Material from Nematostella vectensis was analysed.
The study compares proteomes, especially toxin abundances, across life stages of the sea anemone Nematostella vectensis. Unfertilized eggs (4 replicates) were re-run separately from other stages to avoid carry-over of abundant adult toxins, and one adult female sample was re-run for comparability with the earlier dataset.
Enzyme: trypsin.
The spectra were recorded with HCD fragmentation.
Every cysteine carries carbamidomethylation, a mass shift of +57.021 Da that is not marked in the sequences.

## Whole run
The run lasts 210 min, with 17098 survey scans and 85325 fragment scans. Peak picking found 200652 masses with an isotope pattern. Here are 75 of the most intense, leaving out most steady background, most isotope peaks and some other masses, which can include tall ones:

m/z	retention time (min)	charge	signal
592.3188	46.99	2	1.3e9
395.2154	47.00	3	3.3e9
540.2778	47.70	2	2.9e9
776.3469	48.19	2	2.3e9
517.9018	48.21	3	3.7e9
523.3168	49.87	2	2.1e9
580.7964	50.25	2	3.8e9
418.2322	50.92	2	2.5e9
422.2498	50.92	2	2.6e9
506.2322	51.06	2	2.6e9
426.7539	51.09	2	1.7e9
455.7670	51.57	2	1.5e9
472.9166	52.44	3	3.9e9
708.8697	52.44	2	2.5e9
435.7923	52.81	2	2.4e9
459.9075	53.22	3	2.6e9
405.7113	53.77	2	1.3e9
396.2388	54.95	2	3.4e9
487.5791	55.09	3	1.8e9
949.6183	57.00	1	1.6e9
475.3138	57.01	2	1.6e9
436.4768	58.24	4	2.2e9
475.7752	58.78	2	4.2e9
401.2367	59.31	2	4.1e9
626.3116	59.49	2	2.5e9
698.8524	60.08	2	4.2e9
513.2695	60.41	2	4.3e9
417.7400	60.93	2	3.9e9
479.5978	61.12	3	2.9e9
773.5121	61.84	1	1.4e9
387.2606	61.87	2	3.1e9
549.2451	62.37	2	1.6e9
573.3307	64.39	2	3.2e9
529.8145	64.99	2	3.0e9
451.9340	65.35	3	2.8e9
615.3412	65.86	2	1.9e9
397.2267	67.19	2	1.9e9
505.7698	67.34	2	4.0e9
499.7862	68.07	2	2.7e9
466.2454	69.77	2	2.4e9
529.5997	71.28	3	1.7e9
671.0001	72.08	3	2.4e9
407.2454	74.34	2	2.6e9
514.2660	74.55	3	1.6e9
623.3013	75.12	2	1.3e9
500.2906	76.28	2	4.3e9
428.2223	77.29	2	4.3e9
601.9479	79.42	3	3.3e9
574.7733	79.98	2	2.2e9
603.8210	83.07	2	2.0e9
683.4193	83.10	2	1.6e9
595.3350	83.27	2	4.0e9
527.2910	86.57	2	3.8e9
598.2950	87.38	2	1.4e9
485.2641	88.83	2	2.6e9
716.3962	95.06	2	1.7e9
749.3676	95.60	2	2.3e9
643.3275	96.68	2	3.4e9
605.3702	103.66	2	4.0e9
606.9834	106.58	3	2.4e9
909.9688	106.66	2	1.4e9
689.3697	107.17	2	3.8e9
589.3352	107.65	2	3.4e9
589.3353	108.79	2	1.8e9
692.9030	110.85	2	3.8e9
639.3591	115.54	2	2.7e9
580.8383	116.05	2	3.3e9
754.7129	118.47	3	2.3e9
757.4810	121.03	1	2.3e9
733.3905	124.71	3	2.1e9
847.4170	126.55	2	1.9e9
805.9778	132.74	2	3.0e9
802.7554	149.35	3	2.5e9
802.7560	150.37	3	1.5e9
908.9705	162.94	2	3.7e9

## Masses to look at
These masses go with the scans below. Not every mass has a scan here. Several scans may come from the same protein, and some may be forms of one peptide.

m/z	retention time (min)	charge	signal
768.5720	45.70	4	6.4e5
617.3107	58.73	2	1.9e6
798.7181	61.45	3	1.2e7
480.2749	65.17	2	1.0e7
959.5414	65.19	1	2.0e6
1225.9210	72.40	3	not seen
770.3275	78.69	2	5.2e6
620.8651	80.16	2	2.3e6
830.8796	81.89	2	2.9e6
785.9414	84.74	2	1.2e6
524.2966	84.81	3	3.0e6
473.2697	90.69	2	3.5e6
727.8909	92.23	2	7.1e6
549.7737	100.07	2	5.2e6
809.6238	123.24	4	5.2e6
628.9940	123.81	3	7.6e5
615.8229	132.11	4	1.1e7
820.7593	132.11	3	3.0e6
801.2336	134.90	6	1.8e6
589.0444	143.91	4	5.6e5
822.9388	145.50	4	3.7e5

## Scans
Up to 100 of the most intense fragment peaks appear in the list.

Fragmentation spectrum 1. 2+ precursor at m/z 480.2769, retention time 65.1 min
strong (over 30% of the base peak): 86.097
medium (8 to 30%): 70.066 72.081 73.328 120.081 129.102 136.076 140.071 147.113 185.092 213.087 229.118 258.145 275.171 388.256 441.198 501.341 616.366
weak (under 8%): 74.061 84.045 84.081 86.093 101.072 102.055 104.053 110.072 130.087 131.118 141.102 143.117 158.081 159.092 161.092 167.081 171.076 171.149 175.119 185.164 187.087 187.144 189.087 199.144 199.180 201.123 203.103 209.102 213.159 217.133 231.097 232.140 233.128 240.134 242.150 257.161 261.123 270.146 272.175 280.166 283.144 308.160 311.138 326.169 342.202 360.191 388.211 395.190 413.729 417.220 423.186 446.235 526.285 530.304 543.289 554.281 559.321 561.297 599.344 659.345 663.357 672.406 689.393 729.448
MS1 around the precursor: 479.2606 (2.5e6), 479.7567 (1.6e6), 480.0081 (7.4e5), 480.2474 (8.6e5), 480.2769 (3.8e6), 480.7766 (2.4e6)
Ion assignments: 147.113 (y1 +K); 275.171 (y2 +Q); 388.256 (y3 +I); 501.341 (y4 +I); 616.366 (y5 +D); 729.448 (y6 +L); 231.097 (b2 +ET); 129.102 (y1-H2O); 130.087 (y1-NH3); 257.161 (y2-H2O); 258.145 (y2-NH3); 599.344 (y5-NH3); 213.087 (b2-H2O); 326.169 (b3-H2O); 441.198 (b4-H2O); 554.281 (b5-H2O); 102.055 (a1); 203.103 (a2); 201.123 (internal LD-CO); 229.118 (internal LD); 242.150 (internal IQ); 342.202 (internal LDI); 74.061 (imm(T)); 84.045 (imm(E-H2O)); 84.081 (imm(K-NH3)); 86.097 (imm(L/I)); 101.072 (imm(Q))
Peptide candidates: {"ETLDIIQK": "90%", "TSVLLVDGR": "5%"}
More than one peptide fits the precursor and some of the fragments.

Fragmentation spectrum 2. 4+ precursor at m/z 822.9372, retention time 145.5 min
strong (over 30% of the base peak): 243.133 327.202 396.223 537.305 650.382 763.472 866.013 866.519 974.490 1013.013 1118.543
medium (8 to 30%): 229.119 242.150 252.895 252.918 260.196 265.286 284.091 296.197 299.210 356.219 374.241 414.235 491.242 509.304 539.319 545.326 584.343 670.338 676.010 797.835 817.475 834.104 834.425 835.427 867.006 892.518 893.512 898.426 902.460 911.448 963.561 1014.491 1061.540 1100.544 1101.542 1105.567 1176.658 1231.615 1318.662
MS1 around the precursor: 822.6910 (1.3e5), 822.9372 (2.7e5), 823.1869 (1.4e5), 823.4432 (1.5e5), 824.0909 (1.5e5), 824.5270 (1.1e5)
Ion assignments: 260.196 (y2 +LK); 374.241 (y3 +N); 537.305 (y4 +Y); 650.382 (y5 +I); 763.472 (y6 +L); 892.518 (y7 +E); 963.561 (y8 +A)
Peptide candidates: {"SVPGVGLISPPPHHDIYSIEDLAELIYNLK with an M+2 precursor": "60%"}
Protein: glutamate synthase (NADH) (NEMVEDRAFT_v1g168875, A7SC78), if the peptide is right

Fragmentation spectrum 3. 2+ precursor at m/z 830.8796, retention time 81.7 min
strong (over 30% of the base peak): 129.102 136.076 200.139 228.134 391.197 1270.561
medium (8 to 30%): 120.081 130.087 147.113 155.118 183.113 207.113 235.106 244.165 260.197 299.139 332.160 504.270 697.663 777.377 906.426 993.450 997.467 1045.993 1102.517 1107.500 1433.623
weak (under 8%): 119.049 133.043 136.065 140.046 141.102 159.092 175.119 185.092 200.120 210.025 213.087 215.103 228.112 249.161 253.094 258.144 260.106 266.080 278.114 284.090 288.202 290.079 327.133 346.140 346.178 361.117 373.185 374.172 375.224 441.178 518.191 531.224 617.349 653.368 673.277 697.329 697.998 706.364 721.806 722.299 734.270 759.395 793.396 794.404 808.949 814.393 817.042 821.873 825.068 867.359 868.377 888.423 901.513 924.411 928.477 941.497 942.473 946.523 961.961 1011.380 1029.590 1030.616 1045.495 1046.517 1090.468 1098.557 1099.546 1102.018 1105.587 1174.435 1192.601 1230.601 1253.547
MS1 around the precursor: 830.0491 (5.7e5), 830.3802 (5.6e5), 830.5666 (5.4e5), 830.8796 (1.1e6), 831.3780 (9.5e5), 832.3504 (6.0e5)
Ion assignments: 147.113 (y1 +K); 260.197 (y2 +I); 375.224 (y3 +D); 504.270 (y4 +E); 617.349 (y5 +I); 777.377 (y6 +C); 906.426 (y7 +E); 993.450 (y8 +S); 1107.500 (y9 +N); 1270.561 (y10 +Y); 1433.623 (y11 +Y); 228.134 (b2 +NL); 391.197 (b3 +Y); 129.102 (y1-H2O); 130.087 (y1-NH3); 1090.468 (y9-NH3); 1253.547 (y10-NH3); 373.185 (b3-H2O); 374.172 (b3-NH3); 867.359 (b7-NH3); 200.139 (a2); 821.873 (precursor-H2O^2+); 278.114 (internal YN); 290.079 (internal EC); 299.139 (internal YY-CO); 327.133 (internal YY); 441.178 (internal YYN); 518.191 (internal CIED); 133.043 (imm(C(cam))); 136.076 (imm(Y))
Peptide candidates: {"NLYYNSECIEDIK": "99%"}
Protein: Glycine N-methyltransferase (NEMVEDRAFT_v1g173936, A7SSQ7)

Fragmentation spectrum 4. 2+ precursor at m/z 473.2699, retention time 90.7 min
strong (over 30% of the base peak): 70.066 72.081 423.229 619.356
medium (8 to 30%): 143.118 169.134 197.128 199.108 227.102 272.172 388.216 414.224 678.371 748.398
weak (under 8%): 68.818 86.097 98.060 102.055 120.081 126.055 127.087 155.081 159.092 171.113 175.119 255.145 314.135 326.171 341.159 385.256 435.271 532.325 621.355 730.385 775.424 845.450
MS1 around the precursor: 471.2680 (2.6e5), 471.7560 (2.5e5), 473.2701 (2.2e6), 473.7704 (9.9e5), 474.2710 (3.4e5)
Ion assignments: 175.119 (y1 +R); 435.271 (y3 +FI); 621.355 (y4 +W); 678.371 (y5 +G); 775.424 (y6 +P); 388.216 (y6^2+); 171.113 (b2 +AV); 143.118 (a2); 127.087 (internal PG-CO); 155.081 (internal PG); 169.134 (internal VP-CO); 197.128 (internal VP); 341.159 (internal PGW); 70.066 (imm(P)); 72.081 (imm(V)); 86.097 (imm(L/I)); 120.081 (imm(F)); 159.092 (imm(W))
Peptide candidates: {"AVPGWFIR": "99%"}
Protein: Isoleucine--tRNA ligase, cytoplasmic (NEMVEDRAFT_v1g168885, A7SCA3)

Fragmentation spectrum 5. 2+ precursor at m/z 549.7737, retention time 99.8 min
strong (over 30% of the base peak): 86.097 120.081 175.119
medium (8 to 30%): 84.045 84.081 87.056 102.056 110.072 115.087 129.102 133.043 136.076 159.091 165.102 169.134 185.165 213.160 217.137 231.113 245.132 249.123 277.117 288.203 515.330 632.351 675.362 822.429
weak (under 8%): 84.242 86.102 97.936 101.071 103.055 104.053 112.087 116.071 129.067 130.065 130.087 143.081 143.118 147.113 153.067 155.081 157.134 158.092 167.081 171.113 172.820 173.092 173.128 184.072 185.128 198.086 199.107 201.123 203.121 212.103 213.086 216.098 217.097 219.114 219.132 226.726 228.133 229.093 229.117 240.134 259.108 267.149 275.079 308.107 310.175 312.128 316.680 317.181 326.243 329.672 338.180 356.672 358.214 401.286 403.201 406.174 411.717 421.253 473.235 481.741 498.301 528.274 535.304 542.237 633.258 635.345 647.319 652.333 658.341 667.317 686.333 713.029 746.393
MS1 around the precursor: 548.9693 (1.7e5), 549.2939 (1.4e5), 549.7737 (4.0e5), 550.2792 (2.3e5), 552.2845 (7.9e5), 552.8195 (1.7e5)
Ion assignments: 175.119 (y1 +R); 288.203 (y2 +L); 401.286 (y3 +L); 515.330 (y4 +N); 675.362 (y5 +C); 338.180 (y5^2+); 822.429 (y6 +F); 411.717 (y6^2+); 277.117 (b2 +EF); 158.092 (y1-NH3); 498.301 (y4-NH3); 658.341 (y5-NH3); 329.672 (y5-NH3^2+); 403.201 (y6-NH3^2+); 259.108 (b2-H2O); 406.174 (b3-H2O); 102.056 (a1); 249.123 (a2); 228.133 (internal NL); 275.079 (internal CN); 308.107 (internal FC); 84.045 (imm(E-H2O)); 86.097 (imm(L/I)); 87.056 (imm(N)); 112.087 (imm(R-NH3)); 120.081 (imm(F)); 133.043 (imm(C(cam)))
Peptide candidates: {"EFFCNLLR": "99%"}
Protein: Glycine N-methyltransferase (NEMVEDRAFT_v1g173936, A7SSQ7)

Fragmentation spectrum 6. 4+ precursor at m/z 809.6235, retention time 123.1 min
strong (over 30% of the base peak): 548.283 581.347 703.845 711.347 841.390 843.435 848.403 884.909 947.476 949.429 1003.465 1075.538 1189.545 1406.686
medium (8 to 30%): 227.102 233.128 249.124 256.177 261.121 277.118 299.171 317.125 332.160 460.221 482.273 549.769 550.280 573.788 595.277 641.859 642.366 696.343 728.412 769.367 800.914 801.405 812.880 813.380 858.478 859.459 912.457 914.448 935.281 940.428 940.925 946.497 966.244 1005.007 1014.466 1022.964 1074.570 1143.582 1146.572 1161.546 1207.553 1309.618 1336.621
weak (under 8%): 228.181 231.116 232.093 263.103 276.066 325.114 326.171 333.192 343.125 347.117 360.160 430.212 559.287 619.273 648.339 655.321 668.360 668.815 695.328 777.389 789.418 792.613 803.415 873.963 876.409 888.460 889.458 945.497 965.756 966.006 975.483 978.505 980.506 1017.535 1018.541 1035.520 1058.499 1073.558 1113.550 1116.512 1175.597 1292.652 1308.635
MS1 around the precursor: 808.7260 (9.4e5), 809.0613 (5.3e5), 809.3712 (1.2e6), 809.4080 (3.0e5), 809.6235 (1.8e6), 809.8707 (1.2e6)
Ion assignments: 548.283 (y4); 711.347 (y5 +Y); 848.403 (y6 +H); 947.476 (y7 +V); 1075.538 (y8 +Q); 1146.572 (y9 +A); 573.788 (y9^2+); 655.321 (y10^2+ +Y); 1406.686 (y11 +P); 703.845 (y11^2+); 769.367 (y12^2+ +M); 812.880 (y13^2+ +S); 841.390 (y14^2+ +G); 884.909 (y15^2+ +S); 949.429 (y16^2+ +E); 1022.964 (y17^2+ +F); 256.177 (b2 +RV); 482.273 (b4 +PE); 581.347 (b5 +V); 728.412 (b6 +F); 843.435 (b7 +D); 1003.465 (b8 +C); 1189.545 (b9 +W); 595.277 (b9^2+); 1336.621 (b10 +F); 668.815 (b10^2+); 1058.499 (y8-NH3); 695.328 (y11-NH3^2+); 940.428 (y16-H2O^2+); 940.925 (y16-NH3^2+); 233.128 (b4-NH3^2+); 228.181 (a2); 1161.546 (a9); 227.102 (internal PE); 232.093 (internal SGS); 249.124 (internal FE-CO); 261.121 (internal PY); 263.103 (internal FD); 276.066 (internal DC); 277.118 (internal FE); 299.171 (internal AQV); 326.171 (internal VPE); 332.160 (internal PYA); 347.117 (internal CW); 460.221 (internal PYAQ); 559.287 (internal PYAQV); 696.343 (internal PYAQVH); 813.380 (y13^2+ isotope)
Peptide candidates: {"RVPEVFDCWFESGSMPYAQVHYPFER with an M+2 precursor": "99%"}
Protein: Isoleucine--tRNA ligase, cytoplasmic (NEMVEDRAFT_v1g168885, A7SCA3)

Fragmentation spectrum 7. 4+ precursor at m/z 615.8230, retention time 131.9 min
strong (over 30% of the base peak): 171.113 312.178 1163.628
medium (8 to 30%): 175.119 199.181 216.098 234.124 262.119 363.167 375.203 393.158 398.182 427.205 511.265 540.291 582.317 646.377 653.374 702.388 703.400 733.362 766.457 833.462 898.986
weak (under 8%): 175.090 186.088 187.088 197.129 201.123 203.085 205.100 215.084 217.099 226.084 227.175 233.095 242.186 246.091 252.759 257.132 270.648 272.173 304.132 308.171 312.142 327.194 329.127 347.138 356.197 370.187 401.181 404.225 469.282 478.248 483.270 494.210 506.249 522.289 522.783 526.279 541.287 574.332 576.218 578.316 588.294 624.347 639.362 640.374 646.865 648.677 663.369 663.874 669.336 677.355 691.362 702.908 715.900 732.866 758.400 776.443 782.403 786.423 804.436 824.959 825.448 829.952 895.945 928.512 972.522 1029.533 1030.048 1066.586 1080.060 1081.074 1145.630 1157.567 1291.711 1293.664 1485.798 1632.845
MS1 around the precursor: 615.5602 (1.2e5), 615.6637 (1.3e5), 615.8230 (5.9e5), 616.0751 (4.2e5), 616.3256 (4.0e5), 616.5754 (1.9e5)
Ion assignments: 175.119 (y1 +R); 312.178 (y2 +H); 427.205 (y3 +D); 540.291 (y4 +I); 270.648 (y4^2+); 653.374 (y5 +I); 327.194 (y5^2+); 766.457 (y6 +L); 1066.586 (y9 +GGW); 356.197 (y9^3+); 1163.628 (y10 +P); 582.317 (y10^2+); 1291.711 (y11 +K); 646.377 (y11^2+); 702.908 (y12^2+ +L); 776.443 (y13^2+ +F); 833.462 (y14^2+ +N); 898.986 (y15^2+ +M); 972.522 (y16^2+ +F); 648.677 (y16^3+); 1029.533 (y17^2+ +N); 1080.060 (y18^2+ +T); 171.113 (b2 +VA); 205.100 (y3-H2O^2+); 1145.630 (y10-H2O); 824.959 (y14-NH3^2+); 895.945 (b16-NH3^2+); 175.090 (internal AM-CO); 199.181 (internal LI-CO); 203.085 (internal AM); 215.084 (internal MT-H2O); 216.098 (internal TN); 227.175 (internal LI); 233.095 (internal MT); 234.124 (internal NF-CO); 242.186 (internal LK); 246.091 (internal MN); 262.119 (internal NF); 304.132 (internal AMT); 329.127 (internal MTN-H2O); 347.138 (internal MTN); 363.167 (internal TNF); 375.203 (internal NFL); 393.158 (internal NFM); 398.182 (internal PGGW); 494.210 (internal MTNF); 511.265 (internal PGGWL); 624.347 (internal PGGWLI); 217.099 (internal TN isotope)
Peptide candidates: {"VAMTNFMNFLKPGGWLIIDHR": "99%"}
Protein: Glycine N-methyltransferase (NEMVEDRAFT_v1g173936, A7SSQ7)

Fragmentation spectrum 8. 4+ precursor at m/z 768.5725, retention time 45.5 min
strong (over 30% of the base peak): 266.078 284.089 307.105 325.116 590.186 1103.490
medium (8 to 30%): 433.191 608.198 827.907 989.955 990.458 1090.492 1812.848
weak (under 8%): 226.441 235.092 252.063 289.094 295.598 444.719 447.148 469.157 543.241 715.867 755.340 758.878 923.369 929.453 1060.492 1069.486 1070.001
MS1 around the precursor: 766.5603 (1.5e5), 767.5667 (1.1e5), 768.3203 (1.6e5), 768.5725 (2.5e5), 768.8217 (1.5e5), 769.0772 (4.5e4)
Ion assignments: none made
Peptide candidates: no peptide assigned

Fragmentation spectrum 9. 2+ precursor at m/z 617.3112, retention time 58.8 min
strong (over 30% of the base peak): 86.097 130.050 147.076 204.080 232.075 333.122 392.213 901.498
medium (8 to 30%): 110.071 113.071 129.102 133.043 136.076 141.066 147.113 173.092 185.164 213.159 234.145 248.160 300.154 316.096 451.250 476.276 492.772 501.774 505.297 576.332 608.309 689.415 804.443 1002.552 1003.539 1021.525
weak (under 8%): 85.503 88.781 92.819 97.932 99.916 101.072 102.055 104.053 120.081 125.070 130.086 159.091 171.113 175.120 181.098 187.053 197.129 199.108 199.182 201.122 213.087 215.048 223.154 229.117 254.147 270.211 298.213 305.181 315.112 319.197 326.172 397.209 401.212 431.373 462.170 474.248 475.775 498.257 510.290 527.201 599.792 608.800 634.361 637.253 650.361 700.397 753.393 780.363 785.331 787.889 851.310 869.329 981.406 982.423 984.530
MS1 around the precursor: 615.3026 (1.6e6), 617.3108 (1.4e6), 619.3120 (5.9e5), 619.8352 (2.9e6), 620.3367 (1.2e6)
Ion assignments: 147.113 (y1 +K); 234.145 (y2 +S); 305.181 (y3 +A); 392.213 (y4 +S); 505.297 (y5 +I); 576.332 (y6 +A); 689.415 (y7 +I); 804.443 (y8 +D); 901.498 (y9 +P); 451.250 (y9^2+); 1002.552 (y10 +T); 501.774 (y10^2+); 232.075 (b2 +CA); 333.122 (b3 +T); 129.102 (y1-H2O); 130.086 (y1-NH3); 984.530 (y10-H2O); 492.772 (y10-H2O^2+); 315.112 (b3-H2O); 133.043 (a1); 204.080 (a2); 608.309 (precursor-H2O^2+); 608.800 (precursor-NH3^2+); 171.113 (internal TP-CO); 173.092 (internal AT); 181.098 (internal TP-H2O); 199.108 (internal TP); 201.122 (internal IS); 213.087 (internal PD); 229.117 (internal DI); 298.213 (internal IAI); 300.154 (internal DIA); 326.172 (internal PDI); 397.209 (internal PDIA); 510.290 (internal PDIAI); 86.097 (imm(L/I))
Peptide candidates: {"CATPDIAISASK": "99%"}
Protein: RRM domain-containing protein (NEMVEDRAFT_v1g216000, A7SQW0)

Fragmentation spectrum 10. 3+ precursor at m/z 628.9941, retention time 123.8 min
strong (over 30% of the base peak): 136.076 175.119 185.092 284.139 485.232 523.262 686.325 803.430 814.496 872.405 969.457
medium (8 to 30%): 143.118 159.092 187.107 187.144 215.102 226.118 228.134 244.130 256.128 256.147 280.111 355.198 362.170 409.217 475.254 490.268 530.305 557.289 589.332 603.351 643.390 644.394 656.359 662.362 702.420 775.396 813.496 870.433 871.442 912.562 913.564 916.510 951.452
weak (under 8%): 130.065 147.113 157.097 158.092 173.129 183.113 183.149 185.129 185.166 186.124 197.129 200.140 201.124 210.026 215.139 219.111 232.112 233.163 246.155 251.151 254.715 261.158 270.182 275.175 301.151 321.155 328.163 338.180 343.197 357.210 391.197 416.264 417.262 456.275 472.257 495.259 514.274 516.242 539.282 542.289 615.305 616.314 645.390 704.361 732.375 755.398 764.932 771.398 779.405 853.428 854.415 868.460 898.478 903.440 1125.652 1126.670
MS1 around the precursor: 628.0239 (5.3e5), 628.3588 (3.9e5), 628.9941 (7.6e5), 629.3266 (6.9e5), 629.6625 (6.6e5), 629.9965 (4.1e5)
Ion assignments: 175.119 (y1 +R); 338.180 (y2 +Y); 409.217 (y3 +A); 523.262 (y4 +N); 686.325 (y5 +Y); 872.405 (y6 +W); 969.457 (y7 +P); 485.232 (y7^2+); 615.305 (y9^2+ +FL); 215.102 (b2 +DV); 557.289 (b5 +VKD); 656.359 (b6 +V); 803.430 (b7 +F); 916.510 (b8 +L); 158.092 (y1-NH3); 321.155 (y2-NH3); 539.282 (b5-H2O); 187.107 (a2); 233.163 (internal FL-CO); 244.130 (internal KD); 261.158 (internal FL); 284.139 (internal PW); 343.197 (internal VKD); 362.170 (internal DVF); 475.254 (internal DVFL); 490.268 (internal KDVF); 136.076 (imm(Y)); 159.092 (imm(W))
Peptide candidates: {"DVVKDVFLPWYNAYR": "99%"}
Protein: Isoleucine--tRNA ligase, cytoplasmic (NEMVEDRAFT_v1g168885, A7SCA3)

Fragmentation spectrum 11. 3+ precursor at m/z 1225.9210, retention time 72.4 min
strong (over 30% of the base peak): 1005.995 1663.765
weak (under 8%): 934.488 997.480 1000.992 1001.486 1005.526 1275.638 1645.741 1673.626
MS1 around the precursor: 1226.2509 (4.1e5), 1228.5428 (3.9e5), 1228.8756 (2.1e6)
Ion assignments: none made
Peptide candidates: unknown

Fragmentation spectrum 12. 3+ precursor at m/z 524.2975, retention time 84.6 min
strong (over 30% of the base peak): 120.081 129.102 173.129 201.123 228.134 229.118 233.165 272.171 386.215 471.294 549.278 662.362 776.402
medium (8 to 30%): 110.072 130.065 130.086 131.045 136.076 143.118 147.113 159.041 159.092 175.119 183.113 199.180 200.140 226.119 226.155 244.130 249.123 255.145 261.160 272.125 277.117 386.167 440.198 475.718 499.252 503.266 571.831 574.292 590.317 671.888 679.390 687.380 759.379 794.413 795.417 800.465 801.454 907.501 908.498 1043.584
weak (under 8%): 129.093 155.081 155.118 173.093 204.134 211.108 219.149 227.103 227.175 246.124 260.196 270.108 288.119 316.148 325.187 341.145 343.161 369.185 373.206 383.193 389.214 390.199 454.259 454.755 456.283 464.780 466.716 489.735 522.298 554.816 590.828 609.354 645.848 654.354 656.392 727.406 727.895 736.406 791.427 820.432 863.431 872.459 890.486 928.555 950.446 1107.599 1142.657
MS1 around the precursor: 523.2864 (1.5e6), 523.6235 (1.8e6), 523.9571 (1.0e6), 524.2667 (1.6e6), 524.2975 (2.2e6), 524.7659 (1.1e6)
Ion assignments: 147.113 (y1 +K); 389.214 (y3 +NQ); 503.266 (y4 +N); 574.292 (y5 +A); 687.380 (y6 +L); 800.465 (y7 +L); 928.555 (y8 +K); 464.780 (y8^2+); 1043.584 (y9 +D); 522.298 (y9^2+); 1142.657 (y10 +V); 571.831 (y10^2+); 671.888 (y12^2+ +SI); 736.406 (y13^2+ +E); 229.118 (b2 +VE); 316.148 (b3 +S); 386.215 (b7^2+); 129.102 (y1-H2O); 130.086 (y1-NH3); 727.406 (y13-H2O^2+); 727.895 (y13-NH3^2+); 211.108 (b2-H2O); 201.123 (a2); 456.283 (internal IVDK)
Peptide candidates: {"VESIVDKLLANNQK": "98%"}
Protein: Isoleucine--tRNA ligase, cytoplasmic (NEMVEDRAFT_v1g168885, A7SCA3)

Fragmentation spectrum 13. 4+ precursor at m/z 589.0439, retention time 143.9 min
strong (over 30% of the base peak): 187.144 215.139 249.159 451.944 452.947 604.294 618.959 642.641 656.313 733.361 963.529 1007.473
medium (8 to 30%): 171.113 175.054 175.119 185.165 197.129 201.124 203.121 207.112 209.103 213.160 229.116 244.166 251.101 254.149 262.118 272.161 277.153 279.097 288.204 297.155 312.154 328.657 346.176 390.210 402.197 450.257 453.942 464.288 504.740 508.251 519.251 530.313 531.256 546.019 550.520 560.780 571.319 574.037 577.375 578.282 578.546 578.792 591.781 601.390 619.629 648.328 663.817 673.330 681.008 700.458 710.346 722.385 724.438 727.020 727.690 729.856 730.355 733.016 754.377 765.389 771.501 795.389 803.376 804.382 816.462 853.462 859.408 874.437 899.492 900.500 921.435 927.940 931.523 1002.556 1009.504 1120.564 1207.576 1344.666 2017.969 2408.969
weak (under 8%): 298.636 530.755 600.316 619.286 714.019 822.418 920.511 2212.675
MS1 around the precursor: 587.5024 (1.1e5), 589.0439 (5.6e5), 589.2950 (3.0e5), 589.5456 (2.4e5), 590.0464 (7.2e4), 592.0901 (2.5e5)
Ion assignments: none made
Peptide candidates: not identified

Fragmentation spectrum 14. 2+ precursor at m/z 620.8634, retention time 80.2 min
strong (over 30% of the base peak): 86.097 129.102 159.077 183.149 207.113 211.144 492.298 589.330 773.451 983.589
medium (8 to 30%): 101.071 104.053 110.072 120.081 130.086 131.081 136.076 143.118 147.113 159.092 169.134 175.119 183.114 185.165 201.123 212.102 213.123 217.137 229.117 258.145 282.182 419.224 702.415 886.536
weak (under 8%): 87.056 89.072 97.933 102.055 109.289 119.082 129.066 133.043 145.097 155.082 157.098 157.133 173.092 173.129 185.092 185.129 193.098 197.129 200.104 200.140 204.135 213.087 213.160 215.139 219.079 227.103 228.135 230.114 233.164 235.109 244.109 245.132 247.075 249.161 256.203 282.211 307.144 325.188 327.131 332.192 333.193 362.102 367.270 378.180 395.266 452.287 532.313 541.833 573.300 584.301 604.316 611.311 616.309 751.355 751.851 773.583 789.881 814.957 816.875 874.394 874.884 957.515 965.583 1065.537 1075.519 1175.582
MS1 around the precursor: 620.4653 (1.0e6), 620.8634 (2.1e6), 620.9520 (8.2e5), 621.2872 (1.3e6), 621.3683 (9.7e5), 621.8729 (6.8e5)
Ion assignments: 147.113 (y1 +K); 332.192 (y3 +GQ); 419.224 (y4 +S); 532.313 (y5 +L); 589.330 (y6 +G); 702.415 (y7 +I); 773.451 (y8 +A); 886.536 (y9 +L); 983.589 (y10 +P); 492.298 (y10^2+); 541.833 (y11^2+ +V); 159.077 (b2 +SA); 258.145 (b3 +V); 129.102 (y1-H2O); 130.086 (y1-NH3); 965.583 (y10-H2O); 131.081 (a2); 157.133 (internal LA-CO); 169.134 (internal VP-CO); 173.129 (internal LS-CO); 183.114 (internal LS-H2O); 183.149 (internal PL-CO); 185.129 (internal LA); 197.129 (internal VP); 201.123 (internal LS); 211.144 (internal PL); 282.182 (internal PLA); 395.266 (internal PLAI); 452.287 (internal PLAIG); 86.097 (imm(L/I)); 101.071 (imm(Q))
Peptide candidates: {"SAVPLAIGLSGQK": "90%"}
Protein: RRM domain-containing protein (NEMVEDRAFT_v1g216000, A7SQW0)

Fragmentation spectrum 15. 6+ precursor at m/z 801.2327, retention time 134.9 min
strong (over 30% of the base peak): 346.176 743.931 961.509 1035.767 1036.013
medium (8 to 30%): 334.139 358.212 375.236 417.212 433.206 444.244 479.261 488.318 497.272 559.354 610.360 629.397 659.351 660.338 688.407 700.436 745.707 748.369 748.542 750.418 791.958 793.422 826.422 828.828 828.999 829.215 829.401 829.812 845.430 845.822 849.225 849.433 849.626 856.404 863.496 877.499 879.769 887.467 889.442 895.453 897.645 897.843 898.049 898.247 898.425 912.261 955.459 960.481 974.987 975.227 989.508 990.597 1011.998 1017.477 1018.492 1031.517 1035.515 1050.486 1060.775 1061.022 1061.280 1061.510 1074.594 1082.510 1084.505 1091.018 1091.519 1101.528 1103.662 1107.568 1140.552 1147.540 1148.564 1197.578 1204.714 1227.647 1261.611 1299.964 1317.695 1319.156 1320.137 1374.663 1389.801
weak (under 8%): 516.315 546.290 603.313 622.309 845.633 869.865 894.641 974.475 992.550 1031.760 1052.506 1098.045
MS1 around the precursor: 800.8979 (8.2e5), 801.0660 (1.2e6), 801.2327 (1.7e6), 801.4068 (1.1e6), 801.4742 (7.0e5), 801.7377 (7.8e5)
Ion assignments: 750.418 (y6); 887.467 (y7 +H); 444.244 (y7^2+); 1017.477 (y17^2+); 1091.018 (y18^2+ +F); 1140.552 (y19^2+ +V); 1319.156 (y22^2+ +PFI); 879.769 (y22^3+); 895.453 (b15^2+); 1082.510 (y18-NH3^2+); 1261.611 (y21-H2O^2+); 1374.663 (y23-NH3^2+); 1091.519 (y18^2+ isotope)
Peptide candidates: {"LMAPFTPFLTEHIYQNMKPFIVFDESEKENDSIHYLMVPK with an M+3 precursor": "30%", "LMAPFTPFLTEHIYQN(+0.98)MKPFIVFDESEKENDSIHYLMVPK with an M+2 precursor": "20%", "LMAPFTPFLTEHIYQ(+0.98)NMKPFIVFDESEKENDSIHYLMVPK with an M+2 precursor": "5%"}
Deamidation and a 13C precursor both add about 1 Da.
Protein: Isoleucine--tRNA ligase, cytoplasmic (NEMVEDRAFT_v1g168885, A7SCA3), if the peptide is right

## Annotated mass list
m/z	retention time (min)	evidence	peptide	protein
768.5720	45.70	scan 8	no label	-
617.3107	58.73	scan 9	CATPDIAISASK	RRM domain-containing protein (A7SQW0)
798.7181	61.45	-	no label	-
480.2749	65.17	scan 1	ETLDIIQK	-
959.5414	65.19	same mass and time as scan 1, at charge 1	ETLDIIQK	-
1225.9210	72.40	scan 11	no label	-
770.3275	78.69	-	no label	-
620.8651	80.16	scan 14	SAVPLAIGLSGQK	RRM domain-containing protein (A7SQW0)
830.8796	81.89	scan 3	NLYYNSECIEDIK	Glycine N-methyltransferase (A7SSQ7)
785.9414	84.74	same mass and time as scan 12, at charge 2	VESIVDKLLANNQK	Isoleucine--tRNA ligase, cytoplasmic (A7SCA3)
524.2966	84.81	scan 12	VESIVDKLLANNQK	Isoleucine--tRNA ligase, cytoplasmic (A7SCA3)
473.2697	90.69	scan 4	AVPGWFIR	Isoleucine--tRNA ligase, cytoplasmic (A7SCA3)
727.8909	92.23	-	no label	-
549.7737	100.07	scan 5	EFFCNLLR	Glycine N-methyltransferase (A7SSQ7)
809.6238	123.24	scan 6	RVPEVFDCWFESGSMPYAQVHYPFER with an M+2 precursor	Isoleucine--tRNA ligase, cytoplasmic (A7SCA3)
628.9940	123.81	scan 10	DVVKDVFLPWYNAYR	Isoleucine--tRNA ligase, cytoplasmic (A7SCA3)
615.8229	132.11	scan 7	VAMTNFMNFLKPGGWLIIDHR	Glycine N-methyltransferase (A7SSQ7)
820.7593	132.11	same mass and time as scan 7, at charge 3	VAMTNFMNFLKPGGWLIIDHR	Glycine N-methyltransferase (A7SSQ7)
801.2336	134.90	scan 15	LMAPFTPFLTEHIYQNMKPFIVFDESEKENDSIHYLMVPK with an M+3 precursor (only a guess)	Isoleucine--tRNA ligase, cytoplasmic (A7SCA3), if the peptide is right
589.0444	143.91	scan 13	no label	-
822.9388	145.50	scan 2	SVPGVGLISPPPHHDIYSIEDLAELIYNLK with an M+2 precursor (uncertain)	glutamate synthase (NADH) (A7SC78), if the peptide is right

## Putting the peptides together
- Scans 3, 5 and 7: 3 peptides of Glycine N-methyltransferase (NEMVEDRAFT_v1g173936, A7SSQ7). These scans cover residues 46-53, 157-177 and 192-204 of its 301 residues.
- Scans 4, 6, 10 and 12: 4 peptides of Isoleucine--tRNA ligase, cytoplasmic (NEMVEDRAFT_v1g168885, A7SCA3). These scans cover residues 399-420, 507-532 and 635-649 of its 1163 residues. Scan 15 may belong here too.
- Scans 9 and 14: 2 peptides of RRM domain-containing protein (NEMVEDRAFT_v1g216000, A7SQW0). These scans cover residues 171-183 and 416-427 of its 468 residues.